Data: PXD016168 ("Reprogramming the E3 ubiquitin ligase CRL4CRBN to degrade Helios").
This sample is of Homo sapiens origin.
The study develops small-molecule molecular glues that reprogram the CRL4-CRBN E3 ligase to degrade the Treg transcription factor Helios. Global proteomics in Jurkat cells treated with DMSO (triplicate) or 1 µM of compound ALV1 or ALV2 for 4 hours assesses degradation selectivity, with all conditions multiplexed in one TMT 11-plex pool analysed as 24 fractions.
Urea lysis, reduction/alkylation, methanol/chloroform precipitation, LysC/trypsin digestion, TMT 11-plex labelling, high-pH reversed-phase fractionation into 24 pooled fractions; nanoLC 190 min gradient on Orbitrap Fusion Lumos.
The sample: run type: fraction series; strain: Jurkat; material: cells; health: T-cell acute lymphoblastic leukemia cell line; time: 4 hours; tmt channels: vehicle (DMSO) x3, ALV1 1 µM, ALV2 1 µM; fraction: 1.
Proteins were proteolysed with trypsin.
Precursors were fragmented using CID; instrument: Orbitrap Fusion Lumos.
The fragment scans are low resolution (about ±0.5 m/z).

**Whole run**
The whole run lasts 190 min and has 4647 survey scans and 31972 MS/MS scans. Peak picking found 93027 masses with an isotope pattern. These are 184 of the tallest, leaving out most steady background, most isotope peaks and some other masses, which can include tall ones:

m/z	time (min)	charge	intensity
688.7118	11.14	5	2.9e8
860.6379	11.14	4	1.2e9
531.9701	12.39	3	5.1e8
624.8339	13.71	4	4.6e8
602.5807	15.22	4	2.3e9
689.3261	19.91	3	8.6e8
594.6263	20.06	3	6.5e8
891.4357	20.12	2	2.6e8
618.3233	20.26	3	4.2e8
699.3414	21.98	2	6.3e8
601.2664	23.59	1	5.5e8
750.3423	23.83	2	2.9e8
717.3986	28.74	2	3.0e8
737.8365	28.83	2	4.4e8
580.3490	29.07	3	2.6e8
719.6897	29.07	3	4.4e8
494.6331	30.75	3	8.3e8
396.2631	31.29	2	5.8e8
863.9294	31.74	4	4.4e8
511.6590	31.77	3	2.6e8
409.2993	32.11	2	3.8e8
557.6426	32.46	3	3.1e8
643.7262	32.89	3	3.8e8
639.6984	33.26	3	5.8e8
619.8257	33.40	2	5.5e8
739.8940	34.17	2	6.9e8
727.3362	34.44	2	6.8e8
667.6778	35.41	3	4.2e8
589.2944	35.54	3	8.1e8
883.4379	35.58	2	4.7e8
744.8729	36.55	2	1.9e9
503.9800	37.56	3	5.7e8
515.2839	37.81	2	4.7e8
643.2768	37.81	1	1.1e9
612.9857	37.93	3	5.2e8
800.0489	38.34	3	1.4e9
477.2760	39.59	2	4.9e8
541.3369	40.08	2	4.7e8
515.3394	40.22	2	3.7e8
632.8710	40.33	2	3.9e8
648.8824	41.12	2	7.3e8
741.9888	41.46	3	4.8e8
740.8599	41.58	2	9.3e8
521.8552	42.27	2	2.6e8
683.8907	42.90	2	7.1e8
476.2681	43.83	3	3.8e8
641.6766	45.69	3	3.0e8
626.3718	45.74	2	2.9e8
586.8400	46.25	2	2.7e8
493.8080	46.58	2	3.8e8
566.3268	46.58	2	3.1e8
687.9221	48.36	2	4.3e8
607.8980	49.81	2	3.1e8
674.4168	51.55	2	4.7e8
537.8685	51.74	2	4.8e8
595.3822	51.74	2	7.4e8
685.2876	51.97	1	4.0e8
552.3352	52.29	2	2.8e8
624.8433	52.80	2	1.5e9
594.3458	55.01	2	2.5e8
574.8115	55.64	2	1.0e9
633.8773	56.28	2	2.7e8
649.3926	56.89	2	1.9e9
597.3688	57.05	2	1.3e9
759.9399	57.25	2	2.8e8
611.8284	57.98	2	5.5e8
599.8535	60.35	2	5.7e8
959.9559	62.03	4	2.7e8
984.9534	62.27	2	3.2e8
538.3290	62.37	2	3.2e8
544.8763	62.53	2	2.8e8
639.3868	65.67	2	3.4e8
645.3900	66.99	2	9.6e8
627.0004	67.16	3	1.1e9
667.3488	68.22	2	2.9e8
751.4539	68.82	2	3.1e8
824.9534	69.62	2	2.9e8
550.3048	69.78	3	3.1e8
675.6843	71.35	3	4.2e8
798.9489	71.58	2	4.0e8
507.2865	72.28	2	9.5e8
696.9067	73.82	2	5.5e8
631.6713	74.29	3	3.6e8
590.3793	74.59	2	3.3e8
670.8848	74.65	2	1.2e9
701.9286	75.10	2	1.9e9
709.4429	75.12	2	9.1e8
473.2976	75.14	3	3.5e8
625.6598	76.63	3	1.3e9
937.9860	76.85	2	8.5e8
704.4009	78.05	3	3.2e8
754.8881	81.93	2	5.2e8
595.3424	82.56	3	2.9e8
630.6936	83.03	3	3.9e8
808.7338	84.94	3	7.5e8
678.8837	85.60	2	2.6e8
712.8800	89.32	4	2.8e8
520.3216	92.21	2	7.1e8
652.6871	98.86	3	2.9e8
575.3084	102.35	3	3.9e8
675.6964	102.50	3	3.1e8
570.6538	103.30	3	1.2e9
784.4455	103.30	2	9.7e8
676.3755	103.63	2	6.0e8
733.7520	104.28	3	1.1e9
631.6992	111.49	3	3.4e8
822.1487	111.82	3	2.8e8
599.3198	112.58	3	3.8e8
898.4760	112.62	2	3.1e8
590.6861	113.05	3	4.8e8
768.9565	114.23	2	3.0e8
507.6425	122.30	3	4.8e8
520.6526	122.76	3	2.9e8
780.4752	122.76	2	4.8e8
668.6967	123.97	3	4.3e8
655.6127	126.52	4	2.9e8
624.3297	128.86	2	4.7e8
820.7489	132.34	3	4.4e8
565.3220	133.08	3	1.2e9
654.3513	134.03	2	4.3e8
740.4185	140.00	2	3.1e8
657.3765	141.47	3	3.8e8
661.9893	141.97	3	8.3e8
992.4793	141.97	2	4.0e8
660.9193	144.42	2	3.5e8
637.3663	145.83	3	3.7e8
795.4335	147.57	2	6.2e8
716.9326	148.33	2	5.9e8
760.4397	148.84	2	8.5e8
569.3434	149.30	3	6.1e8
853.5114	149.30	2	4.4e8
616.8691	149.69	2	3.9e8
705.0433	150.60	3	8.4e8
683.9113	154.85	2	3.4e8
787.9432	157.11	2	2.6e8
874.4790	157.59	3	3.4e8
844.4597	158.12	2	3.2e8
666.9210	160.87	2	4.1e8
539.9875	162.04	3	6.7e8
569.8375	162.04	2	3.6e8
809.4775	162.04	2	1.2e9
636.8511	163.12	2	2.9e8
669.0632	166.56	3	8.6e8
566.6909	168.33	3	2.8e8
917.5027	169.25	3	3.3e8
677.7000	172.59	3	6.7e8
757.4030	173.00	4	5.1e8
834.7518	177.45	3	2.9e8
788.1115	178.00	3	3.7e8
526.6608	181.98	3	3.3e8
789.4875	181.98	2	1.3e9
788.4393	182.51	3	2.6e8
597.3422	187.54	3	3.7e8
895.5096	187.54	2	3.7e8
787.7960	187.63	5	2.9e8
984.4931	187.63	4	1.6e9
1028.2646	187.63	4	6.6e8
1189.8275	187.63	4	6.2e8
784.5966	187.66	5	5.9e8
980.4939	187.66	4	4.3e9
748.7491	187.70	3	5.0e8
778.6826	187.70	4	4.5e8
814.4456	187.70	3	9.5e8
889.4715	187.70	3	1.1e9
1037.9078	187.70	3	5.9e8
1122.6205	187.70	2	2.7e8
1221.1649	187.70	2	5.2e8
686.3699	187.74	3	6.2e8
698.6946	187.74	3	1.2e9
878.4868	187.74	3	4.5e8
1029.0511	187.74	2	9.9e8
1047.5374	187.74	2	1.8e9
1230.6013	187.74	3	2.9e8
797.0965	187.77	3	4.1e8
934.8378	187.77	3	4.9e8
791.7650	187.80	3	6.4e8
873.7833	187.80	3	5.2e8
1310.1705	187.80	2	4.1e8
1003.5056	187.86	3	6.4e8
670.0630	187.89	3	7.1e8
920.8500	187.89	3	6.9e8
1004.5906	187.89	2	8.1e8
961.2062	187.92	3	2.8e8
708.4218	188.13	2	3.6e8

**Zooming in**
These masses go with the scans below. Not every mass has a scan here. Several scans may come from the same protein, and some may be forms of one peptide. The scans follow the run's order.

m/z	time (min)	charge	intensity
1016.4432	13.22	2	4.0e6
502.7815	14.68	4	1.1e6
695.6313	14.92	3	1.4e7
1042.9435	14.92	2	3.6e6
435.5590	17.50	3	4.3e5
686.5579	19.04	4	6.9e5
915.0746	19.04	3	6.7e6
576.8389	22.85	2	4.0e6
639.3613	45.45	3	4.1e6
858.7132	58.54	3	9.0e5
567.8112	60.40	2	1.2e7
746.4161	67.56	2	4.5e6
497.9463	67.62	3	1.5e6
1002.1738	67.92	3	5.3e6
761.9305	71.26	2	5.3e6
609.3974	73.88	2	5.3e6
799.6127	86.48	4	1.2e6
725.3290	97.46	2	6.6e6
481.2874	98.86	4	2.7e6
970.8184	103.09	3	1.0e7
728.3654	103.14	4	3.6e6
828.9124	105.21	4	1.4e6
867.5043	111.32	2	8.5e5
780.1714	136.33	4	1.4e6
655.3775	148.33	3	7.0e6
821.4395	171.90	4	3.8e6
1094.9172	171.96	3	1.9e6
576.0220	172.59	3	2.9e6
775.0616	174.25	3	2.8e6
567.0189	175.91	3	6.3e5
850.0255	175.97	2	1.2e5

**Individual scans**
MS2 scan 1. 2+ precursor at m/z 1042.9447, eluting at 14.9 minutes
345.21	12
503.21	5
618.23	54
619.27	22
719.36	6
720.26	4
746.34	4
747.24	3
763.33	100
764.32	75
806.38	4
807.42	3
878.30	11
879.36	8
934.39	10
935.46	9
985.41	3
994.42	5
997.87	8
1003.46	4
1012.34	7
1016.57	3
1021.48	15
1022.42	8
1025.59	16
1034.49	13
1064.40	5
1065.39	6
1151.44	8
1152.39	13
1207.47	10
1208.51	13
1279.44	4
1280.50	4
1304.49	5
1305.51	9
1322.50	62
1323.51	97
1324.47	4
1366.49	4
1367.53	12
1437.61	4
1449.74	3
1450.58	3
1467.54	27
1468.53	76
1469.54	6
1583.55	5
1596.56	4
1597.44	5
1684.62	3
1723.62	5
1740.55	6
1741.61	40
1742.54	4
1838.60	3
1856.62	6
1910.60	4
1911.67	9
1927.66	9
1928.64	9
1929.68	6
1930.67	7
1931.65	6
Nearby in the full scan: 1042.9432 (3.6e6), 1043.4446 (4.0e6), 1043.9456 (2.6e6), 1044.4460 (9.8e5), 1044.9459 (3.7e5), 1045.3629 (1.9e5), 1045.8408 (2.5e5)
Peak labels:
| m/z | ion |
|---|---|
| 763.33 | y6 |
| 878.30 | y7 +D |
| 1064.40 | y9 +GE |
| 1151.44 | y10 +S |
| 1279.44 | y11 +Q |
| 1366.49 | y12 +S |
| 1467.54 | y13 +T |
| 1740.55 | y16 +GTD |
| 345.21 | b1 +(+229.16)-D |
| 503.21 | b3 +GT |
| 618.23 | b4 +D |
| 719.36 | b5 +T |
| 806.38 | b6 +S |
| 934.39 | b7 +Q |
| 1021.48 | b8 +S |
| 1207.47 | b10 +GE |
| 1322.50 | b11 +D |
| 1596.56 | b14 +GGC(+57.02) |
| 1910.60 | b16 +WQ |
| 746.34 | y6-NH3 |
| 1450.58 | y13-NH3 |
| 1723.62 | y16-NH3 |
| 1003.46 | b8-H2O |
| 1304.49 | b11-H2O |
| 1305.51 | b11-NH3 |
| 619.27 | b4 M+1 |
| 1022.42 | b8 M+1 |
| 1597.44 | b14 M+1 |
Candidate: (+229.16)-DGTDTSQSGEDGGC(+57.02)WQR
Reliability: 0.99
From: Bromodomain-containing protein 7 (BRD7, Q9NPI1)

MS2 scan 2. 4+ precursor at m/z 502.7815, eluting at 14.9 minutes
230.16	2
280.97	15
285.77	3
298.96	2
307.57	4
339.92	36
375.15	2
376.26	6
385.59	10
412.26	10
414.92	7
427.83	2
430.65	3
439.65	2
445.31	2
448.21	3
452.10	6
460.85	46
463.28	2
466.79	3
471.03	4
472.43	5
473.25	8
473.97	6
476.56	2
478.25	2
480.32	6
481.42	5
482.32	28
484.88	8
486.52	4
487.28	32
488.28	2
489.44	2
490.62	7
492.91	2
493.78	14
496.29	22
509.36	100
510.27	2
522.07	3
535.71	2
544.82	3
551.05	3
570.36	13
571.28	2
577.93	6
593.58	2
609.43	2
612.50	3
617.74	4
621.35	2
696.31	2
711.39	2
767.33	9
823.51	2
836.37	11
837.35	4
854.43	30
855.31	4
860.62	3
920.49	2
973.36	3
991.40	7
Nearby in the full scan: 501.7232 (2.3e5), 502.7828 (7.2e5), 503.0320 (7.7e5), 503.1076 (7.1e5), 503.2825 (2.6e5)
Peak labels:
| m/z | ion |
|---|---|
| 376.26 | y1 +K(+229.16) |
| 473.25 | y2 +P |
| 570.36 | y3 +P |
| 285.77 | y3++ |
| 412.26 | y5++ +PR |
| 460.85 | y6++ +P |
| 509.36 | y7++ +P |
| 339.92 | y7+++ |
| 577.93 | y8++ +H |
| 385.59 | y8+++ |
| 621.35 | y9++ +S |
| 696.31 | b4 |
| 767.33 | b5 +A |
| 854.43 | b6 +S |
| 991.40 | b7 +H |
| 544.82 | b8++ +P |
| 836.37 | b6-H2O |
| 487.28 | b7-H2O++ |
| 496.29 | b7++ or y12+++ |
| 571.28 | y3 M+1 |
| 837.35 | b6-H2O M+1 |
| 855.31 | b6 M+1 |
Candidate: (+229.16)-YESSASHPPPRPPK(+229.16)
Reliability: 0.99
From: Protein THEMIS (THEMIS, Q8N1K5)

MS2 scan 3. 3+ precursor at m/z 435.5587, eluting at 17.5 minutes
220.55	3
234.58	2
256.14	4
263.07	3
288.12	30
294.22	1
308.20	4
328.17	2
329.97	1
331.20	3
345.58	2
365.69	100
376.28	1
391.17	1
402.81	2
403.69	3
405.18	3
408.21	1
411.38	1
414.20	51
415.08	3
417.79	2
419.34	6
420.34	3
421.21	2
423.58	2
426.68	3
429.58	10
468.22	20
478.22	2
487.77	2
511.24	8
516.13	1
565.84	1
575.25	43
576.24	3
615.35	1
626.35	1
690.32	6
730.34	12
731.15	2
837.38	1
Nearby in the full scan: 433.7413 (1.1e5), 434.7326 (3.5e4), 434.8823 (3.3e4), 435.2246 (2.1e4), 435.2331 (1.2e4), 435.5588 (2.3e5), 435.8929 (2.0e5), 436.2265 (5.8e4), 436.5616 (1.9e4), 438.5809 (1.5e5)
Peak labels:
| m/z | ion |
|---|---|
| 478.22 | y4 |
| 575.25 | y5 +P |
| 288.12 | y5++ |
| 690.32 | y6 +D |
| 837.38 | y7 +F |
| 419.34 | y7++ |
| 468.22 | b2 +(+229.16)-TH |
| 234.58 | b2++ |
| 308.20 | b3++ +F |
| 730.34 | b4 +D |
| 365.69 | b4++ |
| 414.20 | b5++ +P |
| 256.14 | y2-H2O |
| 405.18 | b5-H2O++ |
| 429.58 | prec-H2O+++ |
| 576.24 | y5 M+1 |
| 731.15 | b4 M+1 |
Candidate: (+229.16)-THFDPM(+15.99)GVR
Reliability: 0.99
From: tRNA (guanine(27)-N(2))-dimethyltransferase (TRMT1L, Q7Z2T5)

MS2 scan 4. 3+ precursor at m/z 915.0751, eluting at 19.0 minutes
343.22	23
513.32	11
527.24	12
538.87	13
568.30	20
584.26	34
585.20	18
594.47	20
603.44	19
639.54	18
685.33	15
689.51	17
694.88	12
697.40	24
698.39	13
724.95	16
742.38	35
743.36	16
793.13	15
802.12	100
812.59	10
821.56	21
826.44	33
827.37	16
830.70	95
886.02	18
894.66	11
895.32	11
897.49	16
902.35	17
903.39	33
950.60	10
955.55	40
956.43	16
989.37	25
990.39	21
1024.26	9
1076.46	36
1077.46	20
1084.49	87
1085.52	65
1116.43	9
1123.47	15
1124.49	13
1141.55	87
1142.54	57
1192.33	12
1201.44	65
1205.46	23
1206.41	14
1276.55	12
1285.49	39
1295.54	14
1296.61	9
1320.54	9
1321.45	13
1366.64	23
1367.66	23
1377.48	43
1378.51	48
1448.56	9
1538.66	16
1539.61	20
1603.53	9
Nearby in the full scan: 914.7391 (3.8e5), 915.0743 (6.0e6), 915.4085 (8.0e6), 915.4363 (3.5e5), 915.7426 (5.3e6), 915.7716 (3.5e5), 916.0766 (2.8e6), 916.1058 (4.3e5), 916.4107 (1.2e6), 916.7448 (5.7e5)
Peak labels:
| m/z | ion |
|---|---|
| 527.24 | y5 |
| 584.26 | y6 +G |
| 685.33 | y7 +T |
| 742.38 | y8 +G |
| 902.35 | y9 +C(+57.02) |
| 989.37 | y10 +S |
| 1076.46 | y11 +S |
| 538.87 | y11++ |
| 1205.46 | y12 +E |
| 603.44 | y12++ |
| 1320.54 | y13 +D |
| 1377.48 | y14 +G |
| 689.51 | y14++ |
| 1448.56 | y15 +A |
| 724.95 | y15++ |
| 802.12 | y17++ +PG |
| 830.70 | y18++ +G |
| 895.32 | y19++ +E |
| 1024.26 | y21++ +EE |
| 1201.44 | y24++ +PQE |
| 343.22 | b1 +(+229.16)-L |
| 568.30 | b3 +PQ |
| 697.40 | b4 +E |
| 826.44 | b5 +E |
| 955.55 | b6 +E |
| 1084.49 | b7 +E |
| 1141.55 | b8 +G |
| 1295.54 | b10 +PG |
| 1366.64 | b11 +A |
| 1538.66 | b13 +GD |
| 1285.49 | b24++ |
| 886.02 | y19-H2O++ |
| 1123.47 | b8-H2O |
| 698.39 | b4 M+1 |
| 743.36 | y8 M+1 |
| 827.37 | b5 M+1 |
| 956.43 | b6 M+1 |
| 1077.46 | y11 M+1 |
| 1085.52 | b7 M+1 |
| 1142.54 | b8 M+1 |
| 1206.41 | y12 M+1 |
| 1296.61 | b10 M+1 |
| 1367.66 | b11 M+1 |
Candidate: (+229.16)-LPQEEEEGPGAGDESSC(+57.02)GTGGGTHR
Reliability: 0.99
From: Helicase SRCAP (SRCAP, Q6ZRS2)

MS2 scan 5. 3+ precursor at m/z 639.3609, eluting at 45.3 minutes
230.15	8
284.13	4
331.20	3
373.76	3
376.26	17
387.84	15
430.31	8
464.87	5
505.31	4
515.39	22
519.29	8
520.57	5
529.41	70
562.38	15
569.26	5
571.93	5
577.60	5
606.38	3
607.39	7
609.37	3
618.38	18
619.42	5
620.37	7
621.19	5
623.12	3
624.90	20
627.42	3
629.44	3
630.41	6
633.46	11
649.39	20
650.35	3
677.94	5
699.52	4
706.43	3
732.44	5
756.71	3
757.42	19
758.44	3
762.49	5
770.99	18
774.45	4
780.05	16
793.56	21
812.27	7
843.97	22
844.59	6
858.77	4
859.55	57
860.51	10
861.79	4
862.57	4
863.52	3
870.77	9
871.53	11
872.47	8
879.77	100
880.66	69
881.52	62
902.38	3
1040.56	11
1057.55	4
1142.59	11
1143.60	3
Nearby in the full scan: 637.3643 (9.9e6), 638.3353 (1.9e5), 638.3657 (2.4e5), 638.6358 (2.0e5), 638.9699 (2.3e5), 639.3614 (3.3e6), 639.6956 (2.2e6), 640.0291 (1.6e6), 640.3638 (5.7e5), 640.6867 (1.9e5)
Peak labels:
| m/z | ion |
|---|---|
| 376.26 | y1 +K(+229.16) |
| 505.31 | y2 +E |
| 562.38 | y3 +G |
| 649.39 | y4 +S |
| 762.49 | y5 +L |
| 859.55 | y6 +P |
| 430.31 | y6++ |
| 1142.59 | y9 +PGE |
| 571.93 | y9++ |
| 699.52 | y11++ +VR |
| 793.56 | y13++ +GM |
| 331.20 | b1 +(+229.16)-T |
| 519.29 | b3 +GM |
| 618.38 | b4 +V |
| 774.45 | b5 +R |
| 387.84 | b5++ |
| 871.53 | b6 +P |
| 464.87 | b7++ +G |
| 1057.55 | b8 +E |
| 529.41 | b8++ |
| 677.94 | b11++ +PLS |
| 706.43 | b12++ +G |
| 770.99 | b13++ +E |
| 757.42 | b5-NH3 |
| 1040.56 | b8-NH3 |
| 633.46 | prec-H2O+++ |
| 619.42 | b4 M+1 |
| 650.35 | y4 M+1 |
| 758.44 | b5-NH3 M+1 |
| 860.51 | y6 M+1 |
| 1143.60 | y9 M+1 |
Candidate: (+229.16)-TGMVRPGEPLSGEK(+229.16)
Reliability: 0.99
From: Ubiquitin carboxyl-terminal hydrolase BAP1 (BAP1, Q92560)

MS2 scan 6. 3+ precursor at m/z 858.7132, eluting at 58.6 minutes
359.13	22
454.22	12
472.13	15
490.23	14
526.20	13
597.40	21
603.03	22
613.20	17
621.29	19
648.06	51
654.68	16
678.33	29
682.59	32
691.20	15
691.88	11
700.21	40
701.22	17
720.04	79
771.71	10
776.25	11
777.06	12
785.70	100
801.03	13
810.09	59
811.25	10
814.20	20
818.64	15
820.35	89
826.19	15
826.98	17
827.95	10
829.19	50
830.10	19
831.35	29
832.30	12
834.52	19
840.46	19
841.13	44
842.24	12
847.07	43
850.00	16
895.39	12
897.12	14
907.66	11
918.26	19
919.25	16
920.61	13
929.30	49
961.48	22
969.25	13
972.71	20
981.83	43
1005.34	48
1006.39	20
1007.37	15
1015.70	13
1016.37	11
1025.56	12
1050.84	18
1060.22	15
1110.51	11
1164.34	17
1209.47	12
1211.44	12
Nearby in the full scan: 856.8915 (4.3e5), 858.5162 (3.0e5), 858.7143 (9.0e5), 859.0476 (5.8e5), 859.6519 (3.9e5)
Peak labels:
| m/z | ion |
|---|---|
| 359.13 | y3 +PSR |
| 526.20 | y4 +S(+79.97) |
| 613.20 | y5 +S |
| 700.21 | y6 +S |
| 831.35 | y7 +M |
| 918.26 | y8 +S |
| 1005.34 | y9 +S |
| 682.59 | y13++ |
| 841.13 | y16++ +DTT |
| 1110.51 | b8 |
| 1211.44 | b9 +T |
| 785.70 | b13++ |
| 829.19 | b14++ +S |
| 981.83 | b17++ +SMS |
| 814.20 | y7-NH3 |
| 820.35 | y8-H3PO4 |
| 720.04 | b12-H2O++ |
| 776.25 | b5-NH3 or b13-H2O++ |
| 826.19 | prec-H3PO4+++ |
| 701.22 | y6 M+1 |
| 832.30 | y7 M+1 |
| 1006.39 | y9 M+1 |
Candidate: (+229.16)-SQSFNTDTTTSGISSMSSS(+79.97)PSR
Reliability: 0.80
Competing matches: (+229.16)-SQSFNTDTTTSGISSMSSSPS(+79.97)R (prob. 0.10); (+229.16)-SQSFNTDTTTSGISSMSS(+79.97)SPSR (prob. 0.05)
The fragments leave the site open.
From: Rapamycin-insensitive companion of mTOR (RICTOR, Q6R327)

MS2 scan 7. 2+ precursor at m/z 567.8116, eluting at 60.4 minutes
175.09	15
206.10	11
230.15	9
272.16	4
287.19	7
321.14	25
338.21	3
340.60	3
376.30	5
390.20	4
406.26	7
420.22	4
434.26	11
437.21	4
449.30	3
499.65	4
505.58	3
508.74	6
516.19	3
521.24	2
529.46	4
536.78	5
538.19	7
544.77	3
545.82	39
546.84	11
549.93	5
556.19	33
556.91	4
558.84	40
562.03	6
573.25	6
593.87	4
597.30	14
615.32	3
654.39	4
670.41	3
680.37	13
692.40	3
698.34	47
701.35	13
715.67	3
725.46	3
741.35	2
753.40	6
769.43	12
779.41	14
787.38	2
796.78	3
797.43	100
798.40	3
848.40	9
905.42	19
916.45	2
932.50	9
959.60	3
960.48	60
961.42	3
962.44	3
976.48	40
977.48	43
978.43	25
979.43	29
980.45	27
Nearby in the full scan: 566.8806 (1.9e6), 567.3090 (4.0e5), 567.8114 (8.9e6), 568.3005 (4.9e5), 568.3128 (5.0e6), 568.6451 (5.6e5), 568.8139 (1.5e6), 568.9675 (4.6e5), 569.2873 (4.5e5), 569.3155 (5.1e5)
Peak labels:
| m/z | ion |
|---|---|
| 175.09 | y1 +R |
| 338.21 | y2 +Y |
| 437.21 | y3 +V |
| 538.19 | y4 +T |
| 701.35 | y5 +Y |
| 848.40 | y6 +F |
| 287.19 | b1 +(+229.16)-G |
| 434.26 | b2 +F |
| 597.30 | b3 +Y |
| 698.34 | b4 +T |
| 797.43 | b5 +V |
| 960.48 | b6 +Y |
| 321.14 | y2-NH3 |
| 420.22 | y3-NH3 |
| 521.24 | y4-NH3 |
| 680.37 | b4-H2O |
| 779.41 | b5-H2O |
| 406.26 | a2 |
| 769.43 | a5 |
| 932.50 | a6 |
| 558.84 | prec-H2O++ |
| 798.40 | b5 M+1 |
| 961.42 | b6 M+1 |
Candidate: (+229.16)-GFYTVYR
Reliability: 0.99
From: DnaJ homolog subfamily C member 21 (DNAJC21, Q5F1R6)

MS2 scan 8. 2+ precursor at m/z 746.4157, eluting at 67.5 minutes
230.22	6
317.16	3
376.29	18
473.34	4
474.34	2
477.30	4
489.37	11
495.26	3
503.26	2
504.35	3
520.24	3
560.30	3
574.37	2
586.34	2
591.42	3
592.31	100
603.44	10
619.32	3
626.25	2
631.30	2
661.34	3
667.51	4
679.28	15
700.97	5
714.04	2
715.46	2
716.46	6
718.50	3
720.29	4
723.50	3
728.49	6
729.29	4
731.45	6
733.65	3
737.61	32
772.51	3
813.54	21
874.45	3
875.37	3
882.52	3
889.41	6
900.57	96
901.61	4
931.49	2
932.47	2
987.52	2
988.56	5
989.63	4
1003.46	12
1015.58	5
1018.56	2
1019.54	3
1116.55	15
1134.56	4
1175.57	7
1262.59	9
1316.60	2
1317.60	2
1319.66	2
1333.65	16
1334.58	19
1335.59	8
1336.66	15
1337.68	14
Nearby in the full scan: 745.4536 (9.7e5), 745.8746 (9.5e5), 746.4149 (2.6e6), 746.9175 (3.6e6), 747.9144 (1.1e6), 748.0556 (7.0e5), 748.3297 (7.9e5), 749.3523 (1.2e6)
Peak labels:
| m/z | ion |
|---|---|
| 376.29 | y1 +K(+229.16) |
| 489.37 | y2 +L |
| 603.44 | y3 +N |
| 716.46 | y4 +L |
| 813.54 | y5 +P |
| 900.57 | y6 +S |
| 1015.58 | y7 +D |
| 1175.57 | y8 +C(+57.02) |
| 317.16 | b1 +(+229.16)-S |
| 477.30 | b2 +C(+57.02) |
| 592.31 | b3 +D |
| 679.28 | b4 +S |
| 889.41 | b6 +PL |
| 1003.46 | b7 +N |
| 1116.55 | b8 +L |
| 586.34 | y3-NH3 |
| 882.52 | y6-H2O |
| 574.37 | b3-H2O |
| 661.34 | b4-H2O |
| 737.61 | prec-H2O++ |
| 901.61 | y6 M+1 |
Candidate: (+229.16)-SC(+57.02)DSPLNLK(+229.16)
Reliability: 0.99
From: Zinc finger protein 687 (ZNF687, Q8N1G0)

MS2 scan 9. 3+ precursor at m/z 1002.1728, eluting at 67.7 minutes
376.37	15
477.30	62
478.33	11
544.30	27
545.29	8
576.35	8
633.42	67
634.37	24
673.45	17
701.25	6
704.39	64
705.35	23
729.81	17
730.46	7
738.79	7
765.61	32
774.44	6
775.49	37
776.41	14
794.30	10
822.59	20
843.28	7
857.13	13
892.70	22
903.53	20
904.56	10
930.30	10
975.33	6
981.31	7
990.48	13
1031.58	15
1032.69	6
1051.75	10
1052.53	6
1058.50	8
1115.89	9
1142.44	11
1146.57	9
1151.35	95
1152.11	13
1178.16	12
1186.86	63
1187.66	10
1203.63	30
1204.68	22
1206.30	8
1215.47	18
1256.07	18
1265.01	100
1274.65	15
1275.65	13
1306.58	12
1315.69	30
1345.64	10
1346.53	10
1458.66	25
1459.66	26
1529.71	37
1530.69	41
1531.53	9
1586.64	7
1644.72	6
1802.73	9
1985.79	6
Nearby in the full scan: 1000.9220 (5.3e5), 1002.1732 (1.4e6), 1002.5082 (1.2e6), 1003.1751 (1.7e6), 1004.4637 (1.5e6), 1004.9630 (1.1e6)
Peak labels:
| m/z | ion |
|---|---|
| 376.37 | y1 +K(+229.16) |
| 477.30 | y2 +T |
| 576.35 | y3 +V |
| 633.42 | y4 +G |
| 704.39 | y5 +A |
| 775.49 | y6 +A |
| 903.53 | y7 +Q |
| 1031.58 | y9 +GA |
| 1146.57 | y10 +D |
| 1203.63 | y11 +G |
| 1274.65 | y12 +A |
| 738.79 | y15++ +GGS |
| 544.30 | b3 +(+229.16)-NTV |
| 1058.50 | b7 |
| 1345.64 | b10 +SEA |
| 1458.66 | b11 +L |
| 1529.71 | b12 +A |
| 1586.64 | b13 +G |
| 794.30 | b13++ |
| 822.59 | b14++ +G |
| 1051.75 | b20++ |
| 1115.89 | b21++ +Q |
| 1186.86 | b23++ +AA |
| 1215.47 | b24++ +G |
| 1265.01 | b25++ +V |
| 892.70 | b16-H2O++ |
| 1206.30 | b24-H2O++ |
| 765.61 | b12++ or y16-NH3++ |
| 857.13 | b15-H2O++ or y18-H2O++ |
| 1151.35 | y23++ or b22++ |
| 1256.07 | b25-H2O++ or b25-NH3++ |
| 1306.58 | b26-H2O++ or b26-NH3++ |
| 478.33 | y2 M+1 |
| 545.29 | b3 M+1 |
| 634.37 | y4 M+1 |
| 705.35 | y5 M+1 |
| 776.41 | y6 M+1 |
| 904.56 | y7 M+1 |
| 1032.69 | y9 M+1 |
| 1204.68 | y11 M+1 |
| 1275.65 | y12 M+1 |
| 1346.53 | b10 M+1 |
| 1459.66 | b11 M+1 |
| 1530.69 | b12 M+1 |
Candidate: (+229.16)-NTVC(+57.02)PEQSEALAGGSAGDGAQAAGVTK(+229.16)
Reliability: 0.99
From: Zinc finger protein 687 (ZNF687, Q8N1G0)

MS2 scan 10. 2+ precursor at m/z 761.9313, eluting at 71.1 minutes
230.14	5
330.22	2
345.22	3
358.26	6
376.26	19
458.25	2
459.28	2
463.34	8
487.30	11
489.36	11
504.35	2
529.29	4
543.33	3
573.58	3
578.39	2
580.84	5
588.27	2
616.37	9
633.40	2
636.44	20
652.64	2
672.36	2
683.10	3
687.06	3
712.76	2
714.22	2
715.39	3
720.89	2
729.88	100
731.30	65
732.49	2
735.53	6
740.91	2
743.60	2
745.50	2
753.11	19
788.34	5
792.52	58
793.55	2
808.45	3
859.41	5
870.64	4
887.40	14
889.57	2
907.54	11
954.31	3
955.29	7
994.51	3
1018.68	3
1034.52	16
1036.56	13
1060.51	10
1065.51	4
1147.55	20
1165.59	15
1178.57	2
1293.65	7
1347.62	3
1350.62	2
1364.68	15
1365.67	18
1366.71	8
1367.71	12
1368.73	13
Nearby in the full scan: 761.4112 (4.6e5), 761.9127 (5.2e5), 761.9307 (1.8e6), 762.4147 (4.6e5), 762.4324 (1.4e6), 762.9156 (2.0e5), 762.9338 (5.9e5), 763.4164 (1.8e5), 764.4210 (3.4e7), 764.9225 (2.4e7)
Peak labels:
| m/z | ion |
|---|---|
| 376.26 | y1 +K(+229.16) |
| 489.36 | y2 +I |
| 636.44 | y3 +F |
| 735.53 | y4 +V |
| 792.52 | y5 +G |
| 907.54 | y6 +N(+0.98) |
| 1036.56 | y7 +E |
| 1165.59 | y8 +E |
| 487.30 | b2 +(+229.16)-QE |
| 616.37 | b3 +E |
| 731.30 | b4 +N(+0.98) |
| 788.34 | b5 +G |
| 887.40 | b6 +V |
| 1034.52 | b7 +F |
| 1147.55 | b8 +I |
| 889.57 | y6-H2O |
| 1018.68 | y7-H2O |
| 330.22 | a1 |
| 588.27 | a3 |
| 859.41 | a6 |
| 753.11 | prec-H2O++ |
| 732.49 | b4 M+1 |
| 793.55 | y5 M+1 |
Candidate: (+229.16)-QEEN(+0.98)GVFIK(+229.16)
Reliability: 0.99
From: tRNA (guanine(27)-N(2))-dimethyltransferase (TRMT1L, Q7Z2T5)

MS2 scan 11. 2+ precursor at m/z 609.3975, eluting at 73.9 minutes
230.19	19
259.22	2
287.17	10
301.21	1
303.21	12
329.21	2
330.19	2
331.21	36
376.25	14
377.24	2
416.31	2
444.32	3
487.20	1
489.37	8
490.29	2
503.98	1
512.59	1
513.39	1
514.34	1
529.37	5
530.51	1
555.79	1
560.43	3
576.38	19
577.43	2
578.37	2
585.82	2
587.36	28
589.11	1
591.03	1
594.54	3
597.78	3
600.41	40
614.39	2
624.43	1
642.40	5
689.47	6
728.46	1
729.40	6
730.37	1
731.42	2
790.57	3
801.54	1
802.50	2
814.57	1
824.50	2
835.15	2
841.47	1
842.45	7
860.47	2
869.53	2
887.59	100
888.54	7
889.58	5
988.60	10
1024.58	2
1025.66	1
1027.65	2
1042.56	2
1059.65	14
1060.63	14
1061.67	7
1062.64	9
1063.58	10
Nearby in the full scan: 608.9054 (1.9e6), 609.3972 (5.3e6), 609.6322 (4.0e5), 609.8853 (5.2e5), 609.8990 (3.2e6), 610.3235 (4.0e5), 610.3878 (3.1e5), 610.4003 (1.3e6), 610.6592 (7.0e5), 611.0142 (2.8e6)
Peak labels:
| m/z | ion |
|---|---|
| 376.25 | y1 +K(+229.16) |
| 489.37 | y2 +L |
| 576.38 | y3 +S |
| 689.47 | y4 +L |
| 790.57 | y5 +T |
| 887.59 | y6 +P |
| 444.32 | y6++ |
| 331.21 | b1 +(+229.16)-T |
| 529.37 | b3 +PT |
| 642.40 | b4 +L |
| 729.40 | b5 +S |
| 842.45 | b6 +L |
| 869.53 | y6-H2O |
| 303.21 | a1 |
| 600.41 | prec-H2O++ |
| 377.24 | y1 M+1 |
| 490.29 | y2 M+1 |
| 530.51 | b3 M+1 |
| 577.43 | y3 M+1 |
| 730.37 | b5 M+1 |
| 888.54 | y6 M+1 |
Candidate: (+229.16)-TPTLSLK(+229.16)
Reliability: 0.85
Competing matches: (+229.16)-TPTISLK(+229.16) (prob. 0.05)
These differ only by I and L, which have the same mass.
From: Helicase SRCAP (SRCAP, Q6ZRS2) (or a close relative)

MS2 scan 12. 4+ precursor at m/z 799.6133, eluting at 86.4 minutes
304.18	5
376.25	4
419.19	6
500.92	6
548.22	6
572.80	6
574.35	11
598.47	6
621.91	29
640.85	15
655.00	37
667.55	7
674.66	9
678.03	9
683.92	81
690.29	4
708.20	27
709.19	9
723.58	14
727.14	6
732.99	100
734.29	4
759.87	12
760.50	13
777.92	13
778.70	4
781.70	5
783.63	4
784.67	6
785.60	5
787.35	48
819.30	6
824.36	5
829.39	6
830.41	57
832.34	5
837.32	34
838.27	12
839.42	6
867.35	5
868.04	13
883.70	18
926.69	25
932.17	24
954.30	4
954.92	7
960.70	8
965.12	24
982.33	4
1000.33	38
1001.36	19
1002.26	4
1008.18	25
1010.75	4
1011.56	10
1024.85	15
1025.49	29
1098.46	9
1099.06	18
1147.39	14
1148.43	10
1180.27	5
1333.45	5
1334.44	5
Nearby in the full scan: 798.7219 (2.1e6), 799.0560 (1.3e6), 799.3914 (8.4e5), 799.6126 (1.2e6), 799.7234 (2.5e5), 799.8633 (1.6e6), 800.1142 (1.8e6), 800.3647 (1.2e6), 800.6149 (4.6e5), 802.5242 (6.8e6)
Peak labels:
| m/z | ion |
|---|---|
| 304.18 | y2 +ER |
| 419.19 | y3 +D |
| 548.22 | y4 +E |
| 708.20 | y5 +C(+57.02) |
| 837.32 | y6 +E |
| 1000.33 | y7 +Y |
| 1147.39 | y8 +F |
| 574.35 | y8++ |
| 1333.45 | y10 +GE |
| 598.47 | b8++ |
| 655.00 | b9++ +L |
| 759.87 | b11++ +PL |
| 867.35 | b13++ +SQ |
| 932.17 | b14++ +E |
| 621.91 | b14+++ |
| 960.70 | b15++ +G |
| 640.85 | b15+++ |
| 1025.49 | b16++ +E |
| 683.92 | b16+++ |
| 1098.46 | b17++ +F |
| 732.99 | b17+++ |
| 1180.27 | b18++ +Y |
| 787.35 | b18+++ |
| 883.70 | b20+++ +EC(+57.02) |
| 926.69 | b21+++ +E |
| 965.12 | b22+++ +D |
| 690.29 | y5-H2O |
| 982.33 | y7-H2O |
| 709.19 | y5 M+1 |
| 838.27 | y6 M+1 |
| 1001.36 | y7 M+1 |
| 1148.43 | y8 M+1 |
| 1334.44 | y10 M+1 |
Candidate: (+229.16)-NHQTHSFNLPLSQEGEFYEC(+57.02)EDER
Reliability: 0.99
From: Protein THEMIS (THEMIS, Q8N1K5)

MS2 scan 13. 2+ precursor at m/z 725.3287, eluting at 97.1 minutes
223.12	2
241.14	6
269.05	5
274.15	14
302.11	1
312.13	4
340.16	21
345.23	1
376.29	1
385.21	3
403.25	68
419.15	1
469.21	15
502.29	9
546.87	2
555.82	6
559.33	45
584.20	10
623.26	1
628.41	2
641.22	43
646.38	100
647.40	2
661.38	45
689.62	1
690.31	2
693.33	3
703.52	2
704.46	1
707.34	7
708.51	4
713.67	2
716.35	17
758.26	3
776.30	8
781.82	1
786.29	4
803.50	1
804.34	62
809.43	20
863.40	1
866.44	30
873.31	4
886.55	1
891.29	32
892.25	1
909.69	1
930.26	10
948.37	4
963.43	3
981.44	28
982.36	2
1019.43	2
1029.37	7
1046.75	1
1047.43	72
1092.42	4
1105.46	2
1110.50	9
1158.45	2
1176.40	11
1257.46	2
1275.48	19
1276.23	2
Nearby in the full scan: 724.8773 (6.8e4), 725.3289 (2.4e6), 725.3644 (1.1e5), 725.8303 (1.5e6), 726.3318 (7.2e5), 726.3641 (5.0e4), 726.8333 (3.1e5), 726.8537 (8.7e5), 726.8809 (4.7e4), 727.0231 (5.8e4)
Peak labels: nothing assigned
Candidate: no confident match

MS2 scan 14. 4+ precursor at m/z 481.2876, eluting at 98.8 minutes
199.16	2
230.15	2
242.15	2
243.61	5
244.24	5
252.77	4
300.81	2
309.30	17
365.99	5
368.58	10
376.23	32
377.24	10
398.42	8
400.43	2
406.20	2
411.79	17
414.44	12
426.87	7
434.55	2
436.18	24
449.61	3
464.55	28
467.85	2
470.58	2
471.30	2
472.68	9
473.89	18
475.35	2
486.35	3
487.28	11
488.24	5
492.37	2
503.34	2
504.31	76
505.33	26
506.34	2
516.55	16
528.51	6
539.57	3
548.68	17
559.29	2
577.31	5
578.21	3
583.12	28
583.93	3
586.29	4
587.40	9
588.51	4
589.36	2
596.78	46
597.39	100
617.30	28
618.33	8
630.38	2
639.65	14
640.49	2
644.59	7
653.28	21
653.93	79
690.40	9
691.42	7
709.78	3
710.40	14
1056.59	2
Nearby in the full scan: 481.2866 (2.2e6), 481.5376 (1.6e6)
Peak labels:
| m/z | ion |
|---|---|
| 376.23 | y1 +K(+229.16) |
| 504.31 | y2 +Q |
| 252.77 | y2++ |
| 617.30 | y3 +I |
| 309.30 | y3++ |
| 548.68 | y7++ |
| 411.79 | y8+++ +H |
| 577.31 | b3 +(+229.16)-PYS |
| 690.40 | b4 +L |
| 414.44 | b5++ +H |
| 528.51 | b7++ +LD |
| 596.78 | b8++ +H |
| 653.28 | b9++ +I |
| 436.18 | b9+++ |
| 710.40 | b10++ +I |
| 473.89 | b10+++ |
| 516.55 | b11+++ +Q |
| 486.35 | y2-H2O |
| 487.28 | y2-NH3 |
| 559.29 | b3-H2O |
| 377.24 | y1 M+1 |
| 505.33 | y2 M+1 |
| 618.33 | y3 M+1 |
Candidate: (+229.16)-PYSLHLDHIIQK(+229.16)
Reliability: 0.99
From: Rapamycin-insensitive companion of mTOR (RICTOR, Q6R327)

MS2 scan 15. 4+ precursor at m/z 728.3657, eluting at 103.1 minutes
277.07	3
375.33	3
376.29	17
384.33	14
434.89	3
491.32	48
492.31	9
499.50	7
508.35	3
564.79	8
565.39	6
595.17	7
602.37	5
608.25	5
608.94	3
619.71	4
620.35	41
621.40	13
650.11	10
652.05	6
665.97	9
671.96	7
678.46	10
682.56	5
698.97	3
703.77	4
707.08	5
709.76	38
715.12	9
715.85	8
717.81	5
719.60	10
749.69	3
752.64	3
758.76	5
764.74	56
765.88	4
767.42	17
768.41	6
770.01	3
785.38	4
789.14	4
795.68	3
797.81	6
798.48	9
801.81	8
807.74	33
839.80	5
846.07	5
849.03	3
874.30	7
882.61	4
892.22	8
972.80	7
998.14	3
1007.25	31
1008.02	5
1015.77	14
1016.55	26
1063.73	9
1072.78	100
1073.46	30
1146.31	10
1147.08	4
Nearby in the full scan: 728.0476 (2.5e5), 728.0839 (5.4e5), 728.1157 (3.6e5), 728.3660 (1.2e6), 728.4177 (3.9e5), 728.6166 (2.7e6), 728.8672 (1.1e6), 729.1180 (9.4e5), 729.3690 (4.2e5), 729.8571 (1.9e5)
Peak labels:
| m/z | ion |
|---|---|
| 376.29 | y1 +K(+229.16) |
| 491.32 | y2 +D |
| 620.35 | y3 +E |
| 767.42 | y4 +F |
| 384.33 | y4++ |
| 797.81 | y13++ |
| 709.76 | y18+++ |
| 1072.78 | b20++ |
| 1146.31 | b21++ +F |
| 602.37 | y3-H2O |
| 678.46 | b12-H2O++ |
| 1007.25 | b19-H2O++ |
| 1063.73 | y18++ or b20-H2O++ |
| 492.31 | y2 M+1 |
| 621.40 | y3 M+1 |
Candidate: (+229.16)-VGGNEVTELSTGSSGHDSSLFEDK(+229.16)
Reliability: 0.90
From: Bromodomain-containing protein 7 (BRD7, Q9NPI1)

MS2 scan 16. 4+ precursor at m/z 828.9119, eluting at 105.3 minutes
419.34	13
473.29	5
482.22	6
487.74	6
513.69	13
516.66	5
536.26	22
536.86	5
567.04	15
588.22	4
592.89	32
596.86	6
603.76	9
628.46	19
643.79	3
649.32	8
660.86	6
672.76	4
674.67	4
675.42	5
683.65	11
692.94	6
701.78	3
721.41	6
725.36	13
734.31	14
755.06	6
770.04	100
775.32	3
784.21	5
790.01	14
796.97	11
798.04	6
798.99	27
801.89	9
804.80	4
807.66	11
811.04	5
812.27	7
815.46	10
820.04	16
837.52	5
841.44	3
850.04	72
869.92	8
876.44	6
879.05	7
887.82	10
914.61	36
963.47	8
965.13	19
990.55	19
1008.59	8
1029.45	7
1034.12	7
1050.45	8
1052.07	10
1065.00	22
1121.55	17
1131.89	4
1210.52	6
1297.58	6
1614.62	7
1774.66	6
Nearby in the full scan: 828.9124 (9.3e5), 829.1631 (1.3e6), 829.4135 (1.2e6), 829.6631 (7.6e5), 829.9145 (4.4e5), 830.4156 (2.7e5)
Peak labels:
| m/z | ion |
|---|---|
| 473.29 | y2 +PK(+229.16) |
| 837.52 | y6 |
| 419.34 | y6++ |
| 487.74 | y7++ +H |
| 536.26 | y8++ +P |
| 592.89 | y9++ +I |
| 628.46 | y10++ +A |
| 721.41 | y12++ +GE |
| 770.04 | y13++ +P |
| 850.04 | y14++ +C(+57.02) |
| 567.04 | y14+++ |
| 914.61 | y15++ +E |
| 1008.59 | y17++ +ST |
| 672.76 | y17+++ |
| 1052.07 | y18++ +S |
| 701.78 | y18+++ |
| 784.21 | y20+++ +SC(+57.02) |
| 588.22 | b4 |
| 675.42 | b5 +S |
| 876.44 | b7 +SN |
| 963.47 | b8 +S |
| 1050.45 | b9 +S |
| 1210.52 | b10 +C(+57.02) |
| 1297.58 | b11 +S |
| 1614.62 | b14 +STE |
| 1774.66 | b15 +C(+57.02) |
| 887.82 | b15++ |
| 1029.45 | b18++ +PGE |
| 1065.00 | b19++ +A |
| 1121.55 | b20++ +I |
| 798.99 | b14-H2O++ |
| 879.05 | b15-H2O++ |
| 807.66 | b14++ or y21-NH3+++ |
| 965.13 | y16++ or b17++ |
Candidate: (+229.16)-LGSTSSNSSC(+57.02)SSTEC(+57.02)PGEAIPHPPGLPK(+229.16)
Reliability: 0.99
From: Pancreatic progenitor cell differentiation and proliferation factor (PPDPF, Q9H3Y8)

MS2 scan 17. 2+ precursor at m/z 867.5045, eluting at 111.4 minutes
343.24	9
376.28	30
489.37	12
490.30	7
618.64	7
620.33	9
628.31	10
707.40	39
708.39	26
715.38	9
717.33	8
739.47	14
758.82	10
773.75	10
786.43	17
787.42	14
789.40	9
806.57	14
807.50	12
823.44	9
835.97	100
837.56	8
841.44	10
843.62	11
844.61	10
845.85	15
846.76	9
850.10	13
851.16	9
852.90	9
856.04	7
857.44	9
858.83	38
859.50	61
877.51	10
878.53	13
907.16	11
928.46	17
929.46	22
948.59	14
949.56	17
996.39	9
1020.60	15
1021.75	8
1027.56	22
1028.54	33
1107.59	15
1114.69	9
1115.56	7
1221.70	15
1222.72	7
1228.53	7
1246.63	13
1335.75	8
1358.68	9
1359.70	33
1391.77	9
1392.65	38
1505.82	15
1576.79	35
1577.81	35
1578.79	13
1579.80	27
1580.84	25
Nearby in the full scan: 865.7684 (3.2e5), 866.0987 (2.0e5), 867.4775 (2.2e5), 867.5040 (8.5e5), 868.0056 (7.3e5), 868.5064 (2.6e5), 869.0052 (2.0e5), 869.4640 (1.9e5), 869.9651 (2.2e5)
Peak labels:
| m/z | ion |
|---|---|
| 376.28 | y1 +K(+229.16) |
| 489.37 | y2 +L |
| 620.33 | y3 +M |
| 707.40 | y4 +S |
| 806.57 | y5 +V |
| 877.51 | y6 +A |
| 948.59 | y7 +A |
| 1391.77 | y12 |
| 343.24 | b1 +(+229.16)-I |
| 628.31 | b4 +GNN |
| 715.38 | b5 +S |
| 786.43 | b6 +A |
| 857.44 | b7 +A |
| 928.46 | b8 +A |
| 1027.56 | b9 +V |
| 1114.69 | b10 +S |
| 1358.68 | b12 +ML |
| 789.40 | y5-NH3 |
| 1228.53 | b11-NH3 |
| 858.83 | prec-H2O++ |
| 1115.56 | b10 M+1 |
Candidate: (+229.16)-IGNNSAAAVSMLK(+229.16)
Reliability: 0.99
From: Proteasome subunit alpha type-4 (PSMA4, P25789)

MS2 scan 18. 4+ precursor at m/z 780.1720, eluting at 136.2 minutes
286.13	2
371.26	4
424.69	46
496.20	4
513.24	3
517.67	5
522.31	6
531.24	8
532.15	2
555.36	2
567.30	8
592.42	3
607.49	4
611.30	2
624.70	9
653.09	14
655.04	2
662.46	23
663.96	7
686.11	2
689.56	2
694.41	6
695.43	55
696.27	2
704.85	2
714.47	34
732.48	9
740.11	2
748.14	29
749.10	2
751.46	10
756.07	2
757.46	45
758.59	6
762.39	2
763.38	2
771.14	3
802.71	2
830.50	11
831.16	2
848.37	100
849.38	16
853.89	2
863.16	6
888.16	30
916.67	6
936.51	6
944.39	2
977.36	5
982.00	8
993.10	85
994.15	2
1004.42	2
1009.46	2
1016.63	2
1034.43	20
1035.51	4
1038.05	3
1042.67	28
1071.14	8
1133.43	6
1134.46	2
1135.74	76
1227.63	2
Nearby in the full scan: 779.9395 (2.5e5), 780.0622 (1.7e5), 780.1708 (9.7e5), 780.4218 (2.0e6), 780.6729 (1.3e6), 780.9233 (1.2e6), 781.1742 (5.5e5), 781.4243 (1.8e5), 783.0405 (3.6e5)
Peak labels:
| m/z | ion |
|---|---|
| 371.26 | y3 +PVR |
| 531.24 | y4 +C(+57.02) |
| 694.41 | y5 +Y |
| 751.46 | y6 +G |
| 848.37 | y7 +P |
| 424.69 | y7++ |
| 977.36 | y8 +E |
| 1034.43 | y9 +G |
| 517.67 | y9++ |
| 1133.43 | y10 +V |
| 567.30 | y10++ |
| 1038.05 | y19++ |
| 522.31 | b8++ |
| 607.49 | b10++ +GL |
| 663.96 | b11++ +L |
| 732.48 | b12++ +H |
| 830.50 | b14++ +PV |
| 888.16 | b15++ +D |
| 936.51 | b16++ +P |
| 624.70 | b16+++ |
| 993.10 | b17++ +I |
| 662.46 | b17+++ |
| 1042.67 | b18++ +V |
| 695.43 | b18+++ |
| 1071.14 | b19++ +G |
| 714.47 | b19+++ |
| 1135.74 | b20++ +E |
| 757.46 | b20+++ |
| 513.24 | y4-H2O |
| 532.15 | y4 M+1 |
| 849.38 | y7 M+1 |
| 1035.51 | y9 M+1 |
| 1134.46 | y10 M+1 |
Candidate: K(+229.16)PDGTTTLGLLHPVDPIVGEPGYC(+57.02)PVR
Reliability: 0.55
Competing matches: (+229.16)-KPDGTTTLGLLHPVDPIVGEPGYC(+57.02)PVR (prob. 0.45)
The fragments leave the site open.
From: Bromodomain-containing protein 7 (BRD7, Q9NPI1)

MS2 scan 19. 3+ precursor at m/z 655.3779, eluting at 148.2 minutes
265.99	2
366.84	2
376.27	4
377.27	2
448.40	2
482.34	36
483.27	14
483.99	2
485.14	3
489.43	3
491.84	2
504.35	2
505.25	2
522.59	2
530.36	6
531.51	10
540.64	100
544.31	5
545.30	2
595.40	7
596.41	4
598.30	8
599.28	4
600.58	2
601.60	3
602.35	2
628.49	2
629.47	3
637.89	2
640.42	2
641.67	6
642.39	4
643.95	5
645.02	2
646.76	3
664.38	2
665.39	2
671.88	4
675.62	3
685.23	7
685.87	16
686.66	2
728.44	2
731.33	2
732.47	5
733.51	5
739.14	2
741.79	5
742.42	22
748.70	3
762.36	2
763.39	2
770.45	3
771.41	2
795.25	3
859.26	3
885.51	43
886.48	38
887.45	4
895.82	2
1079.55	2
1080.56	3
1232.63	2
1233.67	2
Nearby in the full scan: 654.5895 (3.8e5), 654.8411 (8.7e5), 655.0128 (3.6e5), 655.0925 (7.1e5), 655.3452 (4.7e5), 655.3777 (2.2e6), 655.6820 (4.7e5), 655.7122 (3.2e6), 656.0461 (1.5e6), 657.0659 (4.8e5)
Peak labels:
| m/z | ion |
|---|---|
| 482.34 | y4 |
| 595.40 | y5 +I |
| 732.47 | y6 +H |
| 366.84 | y6++ |
| 448.40 | y7++ +Y |
| 540.64 | y9++ +PS |
| 598.30 | y10++ +D |
| 544.31 | b3 +(+229.16)-VTN |
| 770.45 | b5 +IL |
| 885.51 | b6 +D |
| 1232.63 | b9 +PSY |
| 531.51 | y9-H2O++ |
| 640.42 | b4-NH3 |
| 629.47 | a4 |
| 483.27 | y4 M+1 |
| 545.30 | b3 M+1 |
| 1233.67 | b9 M+1 |
Candidate: (+229.16)-VTNILDPSYHIPPLR
Reliability: 0.99
From: Transmembrane 7 superfamily member 3 (TM7SF3, Q9NS93)

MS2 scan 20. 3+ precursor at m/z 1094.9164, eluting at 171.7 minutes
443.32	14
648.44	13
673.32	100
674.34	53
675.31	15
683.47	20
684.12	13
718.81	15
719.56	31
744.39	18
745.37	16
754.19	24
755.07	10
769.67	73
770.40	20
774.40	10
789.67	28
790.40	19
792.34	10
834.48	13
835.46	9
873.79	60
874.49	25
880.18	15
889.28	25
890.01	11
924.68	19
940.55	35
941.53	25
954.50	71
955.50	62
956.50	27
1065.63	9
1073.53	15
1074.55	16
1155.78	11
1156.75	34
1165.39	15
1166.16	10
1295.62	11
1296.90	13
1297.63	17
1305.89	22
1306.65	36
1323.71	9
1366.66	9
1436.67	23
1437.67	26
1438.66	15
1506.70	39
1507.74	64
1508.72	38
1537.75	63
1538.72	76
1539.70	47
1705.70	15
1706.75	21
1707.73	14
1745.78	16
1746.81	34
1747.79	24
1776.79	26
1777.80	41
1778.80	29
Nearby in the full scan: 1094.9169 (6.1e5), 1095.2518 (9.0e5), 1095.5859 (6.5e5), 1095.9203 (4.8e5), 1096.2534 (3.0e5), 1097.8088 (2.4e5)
Peak labels:
| m/z | ion |
|---|---|
| 673.32 | y6 |
| 744.39 | y7 +A |
| 954.50 | y9 +PL |
| 1506.70 | y15 |
| 789.67 | y16++ +A |
| 1745.78 | y18 +PA |
| 873.79 | y18++ |
| 443.32 | b3 +(+229.16)-AAA |
| 940.55 | b8 |
| 683.47 | b13++ |
| 1436.67 | b14 +A |
| 718.81 | b14++ |
| 1537.75 | b15 +T |
| 1776.79 | b18 +PAA |
| 889.28 | b18++ |
| 1165.39 | b24++ |
| 1305.89 | b27++ +PLA |
| 880.18 | b18-H2O++ |
| 1296.90 | b27-H2O++ |
| 674.34 | y6 M+1 |
| 941.53 | b8 M+1 |
Candidate: (+229.16)-AAAPGTLEPDAAAATPAAPSPASLPLAPGC(+57.02)ALR
Reliability: 0.90
From: Refilin-B (RFLNB, Q8N5W9)

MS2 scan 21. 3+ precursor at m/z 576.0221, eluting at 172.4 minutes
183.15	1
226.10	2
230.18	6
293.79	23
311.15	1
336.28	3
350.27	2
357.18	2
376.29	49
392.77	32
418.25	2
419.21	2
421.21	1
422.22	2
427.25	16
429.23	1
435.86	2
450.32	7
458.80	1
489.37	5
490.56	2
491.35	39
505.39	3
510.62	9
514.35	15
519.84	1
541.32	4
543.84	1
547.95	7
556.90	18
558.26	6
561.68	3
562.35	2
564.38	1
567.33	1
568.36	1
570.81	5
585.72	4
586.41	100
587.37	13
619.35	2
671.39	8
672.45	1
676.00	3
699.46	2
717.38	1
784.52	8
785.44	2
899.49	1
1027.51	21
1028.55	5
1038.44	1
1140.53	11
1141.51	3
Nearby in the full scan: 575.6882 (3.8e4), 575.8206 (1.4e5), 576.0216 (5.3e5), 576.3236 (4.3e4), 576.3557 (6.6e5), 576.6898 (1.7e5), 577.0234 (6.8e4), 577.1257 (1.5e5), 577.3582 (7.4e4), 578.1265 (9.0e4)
Peak labels:
| m/z | ion |
|---|---|
| 376.29 | y1 +K(+229.16) |
| 489.37 | y2 +I |
| 586.41 | y3 +P |
| 293.79 | y3++ |
| 699.46 | y4 +L |
| 350.27 | y4++ |
| 558.26 | b3 +(+229.16)-AQE |
| 671.39 | b4 +I |
| 336.28 | b4++ |
| 784.52 | b5 +L |
| 392.77 | b5++ |
| 899.49 | b6 +S(+27.99) |
| 450.32 | b6++ |
| 1027.51 | b7 +Q |
| 514.35 | b7++ |
| 1140.53 | b8 +L |
| 570.81 | b8++ |
| 676.00 | b10++ +PI |
| 541.32 | b3-NH3 |
| 505.39 | b7-H2O++ |
| 490.56 | y2 M+1 |
| 587.37 | y3 M+1 |
| 672.45 | b4 M+1 |
| 785.44 | b5 M+1 |
| 1028.55 | b7 M+1 |
| 1141.51 | b8 M+1 |
Candidate: (+229.16)-AQEILS(+27.99)QLPIK(+229.16)
Reliability: 0.90
From: Glutaredoxin-1 (GLRX, P35754)

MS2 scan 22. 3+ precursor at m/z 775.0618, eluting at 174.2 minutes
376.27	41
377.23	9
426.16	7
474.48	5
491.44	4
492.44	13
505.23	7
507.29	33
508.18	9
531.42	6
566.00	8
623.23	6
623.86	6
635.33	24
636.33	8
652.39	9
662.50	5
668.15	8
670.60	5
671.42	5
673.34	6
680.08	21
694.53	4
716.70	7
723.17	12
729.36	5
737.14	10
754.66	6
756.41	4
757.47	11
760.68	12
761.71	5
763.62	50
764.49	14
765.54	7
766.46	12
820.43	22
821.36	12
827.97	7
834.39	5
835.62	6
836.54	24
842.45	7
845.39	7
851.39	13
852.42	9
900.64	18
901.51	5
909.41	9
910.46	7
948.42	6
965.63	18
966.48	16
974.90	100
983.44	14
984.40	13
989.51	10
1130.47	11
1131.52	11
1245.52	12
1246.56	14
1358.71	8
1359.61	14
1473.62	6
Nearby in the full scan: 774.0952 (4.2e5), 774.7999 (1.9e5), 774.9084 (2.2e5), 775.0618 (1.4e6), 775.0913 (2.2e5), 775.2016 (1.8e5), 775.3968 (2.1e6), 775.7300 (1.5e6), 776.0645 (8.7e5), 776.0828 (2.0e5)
Peak labels:
| m/z | ion |
|---|---|
| 376.27 | y1 +K(+229.16) |
| 507.29 | y2 +M |
| 635.33 | y3 +Q |
| 851.39 | y5 +SE |
| 426.16 | y5++ |
| 673.34 | b4 |
| 820.43 | b5 +F |
| 983.44 | b6 +Y |
| 492.44 | b6++ |
| 1130.47 | b7 +F |
| 566.00 | b7++ |
| 1245.52 | b8 +D |
| 623.23 | b8++ |
| 1358.71 | b9 +L |
| 680.08 | b9++ |
| 737.14 | b10++ +N |
| 909.41 | b13++ +SEQ |
| 974.90 | b14++ +M |
| 834.39 | y5-NH3 |
| 948.42 | y6-NH3 |
| 965.63 | b14-H2O++ or y6 |
| 377.23 | y1 M+1 |
| 508.18 | y2 M+1 |
| 636.33 | y3 M+1 |
| 821.36 | b5 M+1 |
| 852.42 | y5 M+1 |
Candidate: (+229.16)-ISENFYFDLNSEQMK(+229.16)
Reliability: 0.99
From: Dedicator of cytokinesis protein 7 (DOCK7, Q96N67)

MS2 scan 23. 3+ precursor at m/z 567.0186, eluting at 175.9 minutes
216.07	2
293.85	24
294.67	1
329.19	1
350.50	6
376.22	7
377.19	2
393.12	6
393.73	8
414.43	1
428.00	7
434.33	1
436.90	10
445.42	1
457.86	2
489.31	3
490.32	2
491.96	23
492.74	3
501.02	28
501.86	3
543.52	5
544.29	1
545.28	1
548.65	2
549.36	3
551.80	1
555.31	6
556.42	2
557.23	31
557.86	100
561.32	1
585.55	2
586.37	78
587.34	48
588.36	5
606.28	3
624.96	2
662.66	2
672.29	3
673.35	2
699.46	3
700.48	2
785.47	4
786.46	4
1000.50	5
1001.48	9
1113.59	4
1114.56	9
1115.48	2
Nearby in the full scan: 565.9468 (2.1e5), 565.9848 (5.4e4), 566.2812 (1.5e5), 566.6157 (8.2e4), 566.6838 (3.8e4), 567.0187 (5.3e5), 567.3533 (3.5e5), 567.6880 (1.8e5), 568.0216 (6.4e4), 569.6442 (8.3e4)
Relative to scan 21, this peptide measures about 27.01 Da lighter. The peaks in common include scan 21's y1, y2, y3, y3++ and y4. Moved by the same mass, divided by the ion's charge: scan 21's b6++ to 436.90, b7 to 1000.50, b7++ to 501.02, b8 to 1113.59, b8++ to 557.23.
Peak labels:
| m/z | ion |
|---|---|
| 376.22 | y1 +K(+229.16) |
| 489.31 | y2 +I |
| 586.37 | y3 +P |
| 293.85 | y3++ |
| 699.46 | y4 +L |
| 672.29 | b4 |
| 785.47 | b5 +L |
| 393.73 | b5++ |
| 436.90 | b6++ +S |
| 1000.50 | b7 +Q |
| 501.02 | b7++ |
| 1113.59 | b8 +L |
| 557.23 | b8++ |
| 491.96 | b7-H2O++ |
| 377.19 | y1 M+1 |
Candidate: (+229.16)-AQ(+0.98)EILSQLPIK(+229.16)
Reliability: 0.85
From: Glutaredoxin-1 (GLRX, P35754)

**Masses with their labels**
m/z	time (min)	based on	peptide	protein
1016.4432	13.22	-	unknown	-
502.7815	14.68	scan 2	(+229.16)-YESSASHPPPRPPK(+229.16)	THEMIS
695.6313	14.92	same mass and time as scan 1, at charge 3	(+229.16)-DGTDTSQSGEDGGC(+57.02)WQR	BRD7
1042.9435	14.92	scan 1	(+229.16)-DGTDTSQSGEDGGC(+57.02)WQR	BRD7
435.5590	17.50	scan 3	(+229.16)-THFDPM(+15.99)GVR	TRMT1L
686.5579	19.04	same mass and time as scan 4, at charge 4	(+229.16)-LPQEEEEGPGAGDESSC(+57.02)GTGGGTHR	SRCAP
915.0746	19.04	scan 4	(+229.16)-LPQEEEEGPGAGDESSC(+57.02)GTGGGTHR	SRCAP
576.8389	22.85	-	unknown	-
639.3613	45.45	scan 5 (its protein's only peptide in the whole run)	(+229.16)-TGMVRPGEPLSGEK(+229.16)	BAP1 (rests on one peptide)
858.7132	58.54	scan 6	(+229.16)-SQSFNTDTTTSGISSMSSS(+79.97)PSR (site uncertain)	RICTOR
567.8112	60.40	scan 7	(+229.16)-GFYTVYR	DNAJC21
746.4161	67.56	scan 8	(+229.16)-SC(+57.02)DSPLNLK(+229.16)	ZNF687
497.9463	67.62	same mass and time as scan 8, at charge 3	(+229.16)-SC(+57.02)DSPLNLK(+229.16)	ZNF687
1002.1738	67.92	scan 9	(+229.16)-NTVC(+57.02)PEQSEALAGGSAGDGAQAAGVTK(+229.16)	ZNF687
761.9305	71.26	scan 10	(+229.16)-QEEN(+0.98)GVFIK(+229.16)	TRMT1L
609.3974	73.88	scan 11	(+229.16)-TPTLSLK(+229.16)	SRCAP (or a close relative)
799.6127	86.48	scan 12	(+229.16)-NHQTHSFNLPLSQEGEFYEC(+57.02)EDER	THEMIS
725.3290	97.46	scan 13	unknown	-
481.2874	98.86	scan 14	(+229.16)-PYSLHLDHIIQK(+229.16)	RICTOR
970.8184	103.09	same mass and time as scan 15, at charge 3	(+229.16)-VGGNEVTELSTGSSGHDSSLFEDK(+229.16)	BRD7
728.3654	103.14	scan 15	(+229.16)-VGGNEVTELSTGSSGHDSSLFEDK(+229.16)	BRD7
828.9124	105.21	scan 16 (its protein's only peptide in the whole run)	(+229.16)-LGSTSSNSSC(+57.02)SSTEC(+57.02)PGEAIPHPPGLPK(+229.16)	PPDPF (rests on one peptide)
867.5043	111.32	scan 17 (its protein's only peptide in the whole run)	(+229.16)-IGNNSAAAVSMLK(+229.16)	PSMA4 (rests on one peptide)
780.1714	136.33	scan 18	K(+229.16)PDGTTTLGLLHPVDPIVGEPGYC(+57.02)PVR (site uncertain)	BRD7
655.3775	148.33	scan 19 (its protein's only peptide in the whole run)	(+229.16)-VTNILDPSYHIPPLR	TM7SF3 (rests on one peptide)
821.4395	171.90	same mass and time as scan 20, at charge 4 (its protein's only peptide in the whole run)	(+229.16)-AAAPGTLEPDAAAATPAAPSPASLPLAPGC(+57.02)ALR	RFLNB (rests on one peptide)
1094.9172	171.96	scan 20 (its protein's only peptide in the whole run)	(+229.16)-AAAPGTLEPDAAAATPAAPSPASLPLAPGC(+57.02)ALR	RFLNB (rests on one peptide)
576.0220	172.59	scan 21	(+229.16)-AQEILS(+27.99)QLPIK(+229.16)	GLRX
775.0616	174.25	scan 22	(+229.16)-ISENFYFDLNSEQMK(+229.16)	DOCK7
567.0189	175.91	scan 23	(+229.16)-AQ(+0.98)EILSQLPIK(+229.16)	GLRX
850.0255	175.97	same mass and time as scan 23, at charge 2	(+229.16)-AQ(+0.98)EILSQLPIK(+229.16)	GLRX

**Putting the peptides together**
- Scans 1, 15 and 18: 3 peptides of Bromodomain-containing protein 7 (BRD7, Q9NPI1). These scans cover residues 29-52, 258-274 and 344-370 of its 651 residues.
- Scans 2 and 12: 2 peptides of Protein THEMIS (THEMIS, Q8N1K5). These scans cover residues 157-180 and 546-559 of its 641 residues.
- Scans 3 and 10: 2 peptides of tRNA (guanine(27)-N(2))-dimethyltransferase (TRMT1L, Q7Z2T5). These scans cover residues 586-594 and 668-676 of its 733 residues.
- Scans 4 and 11: 2 peptides of Helicase SRCAP (SRCAP, Q6ZRS2). These scans cover residues 1101-1107 and 2356-2380 of its 3230 residues. 1 of the peptides could also come from a close relative.
- Scans 6 and 14: 2 peptides of Rapamycin-insensitive companion of mTOR (RICTOR, Q6R327). These scans cover residues 489-500 and 1217-1238 of its 1708 residues.
- Scans 8 and 9: 2 peptides of Zinc finger protein 687 (ZNF687, Q8N1G0). These scans cover residues 88-114 and 1208-1216 of its 1237 residues.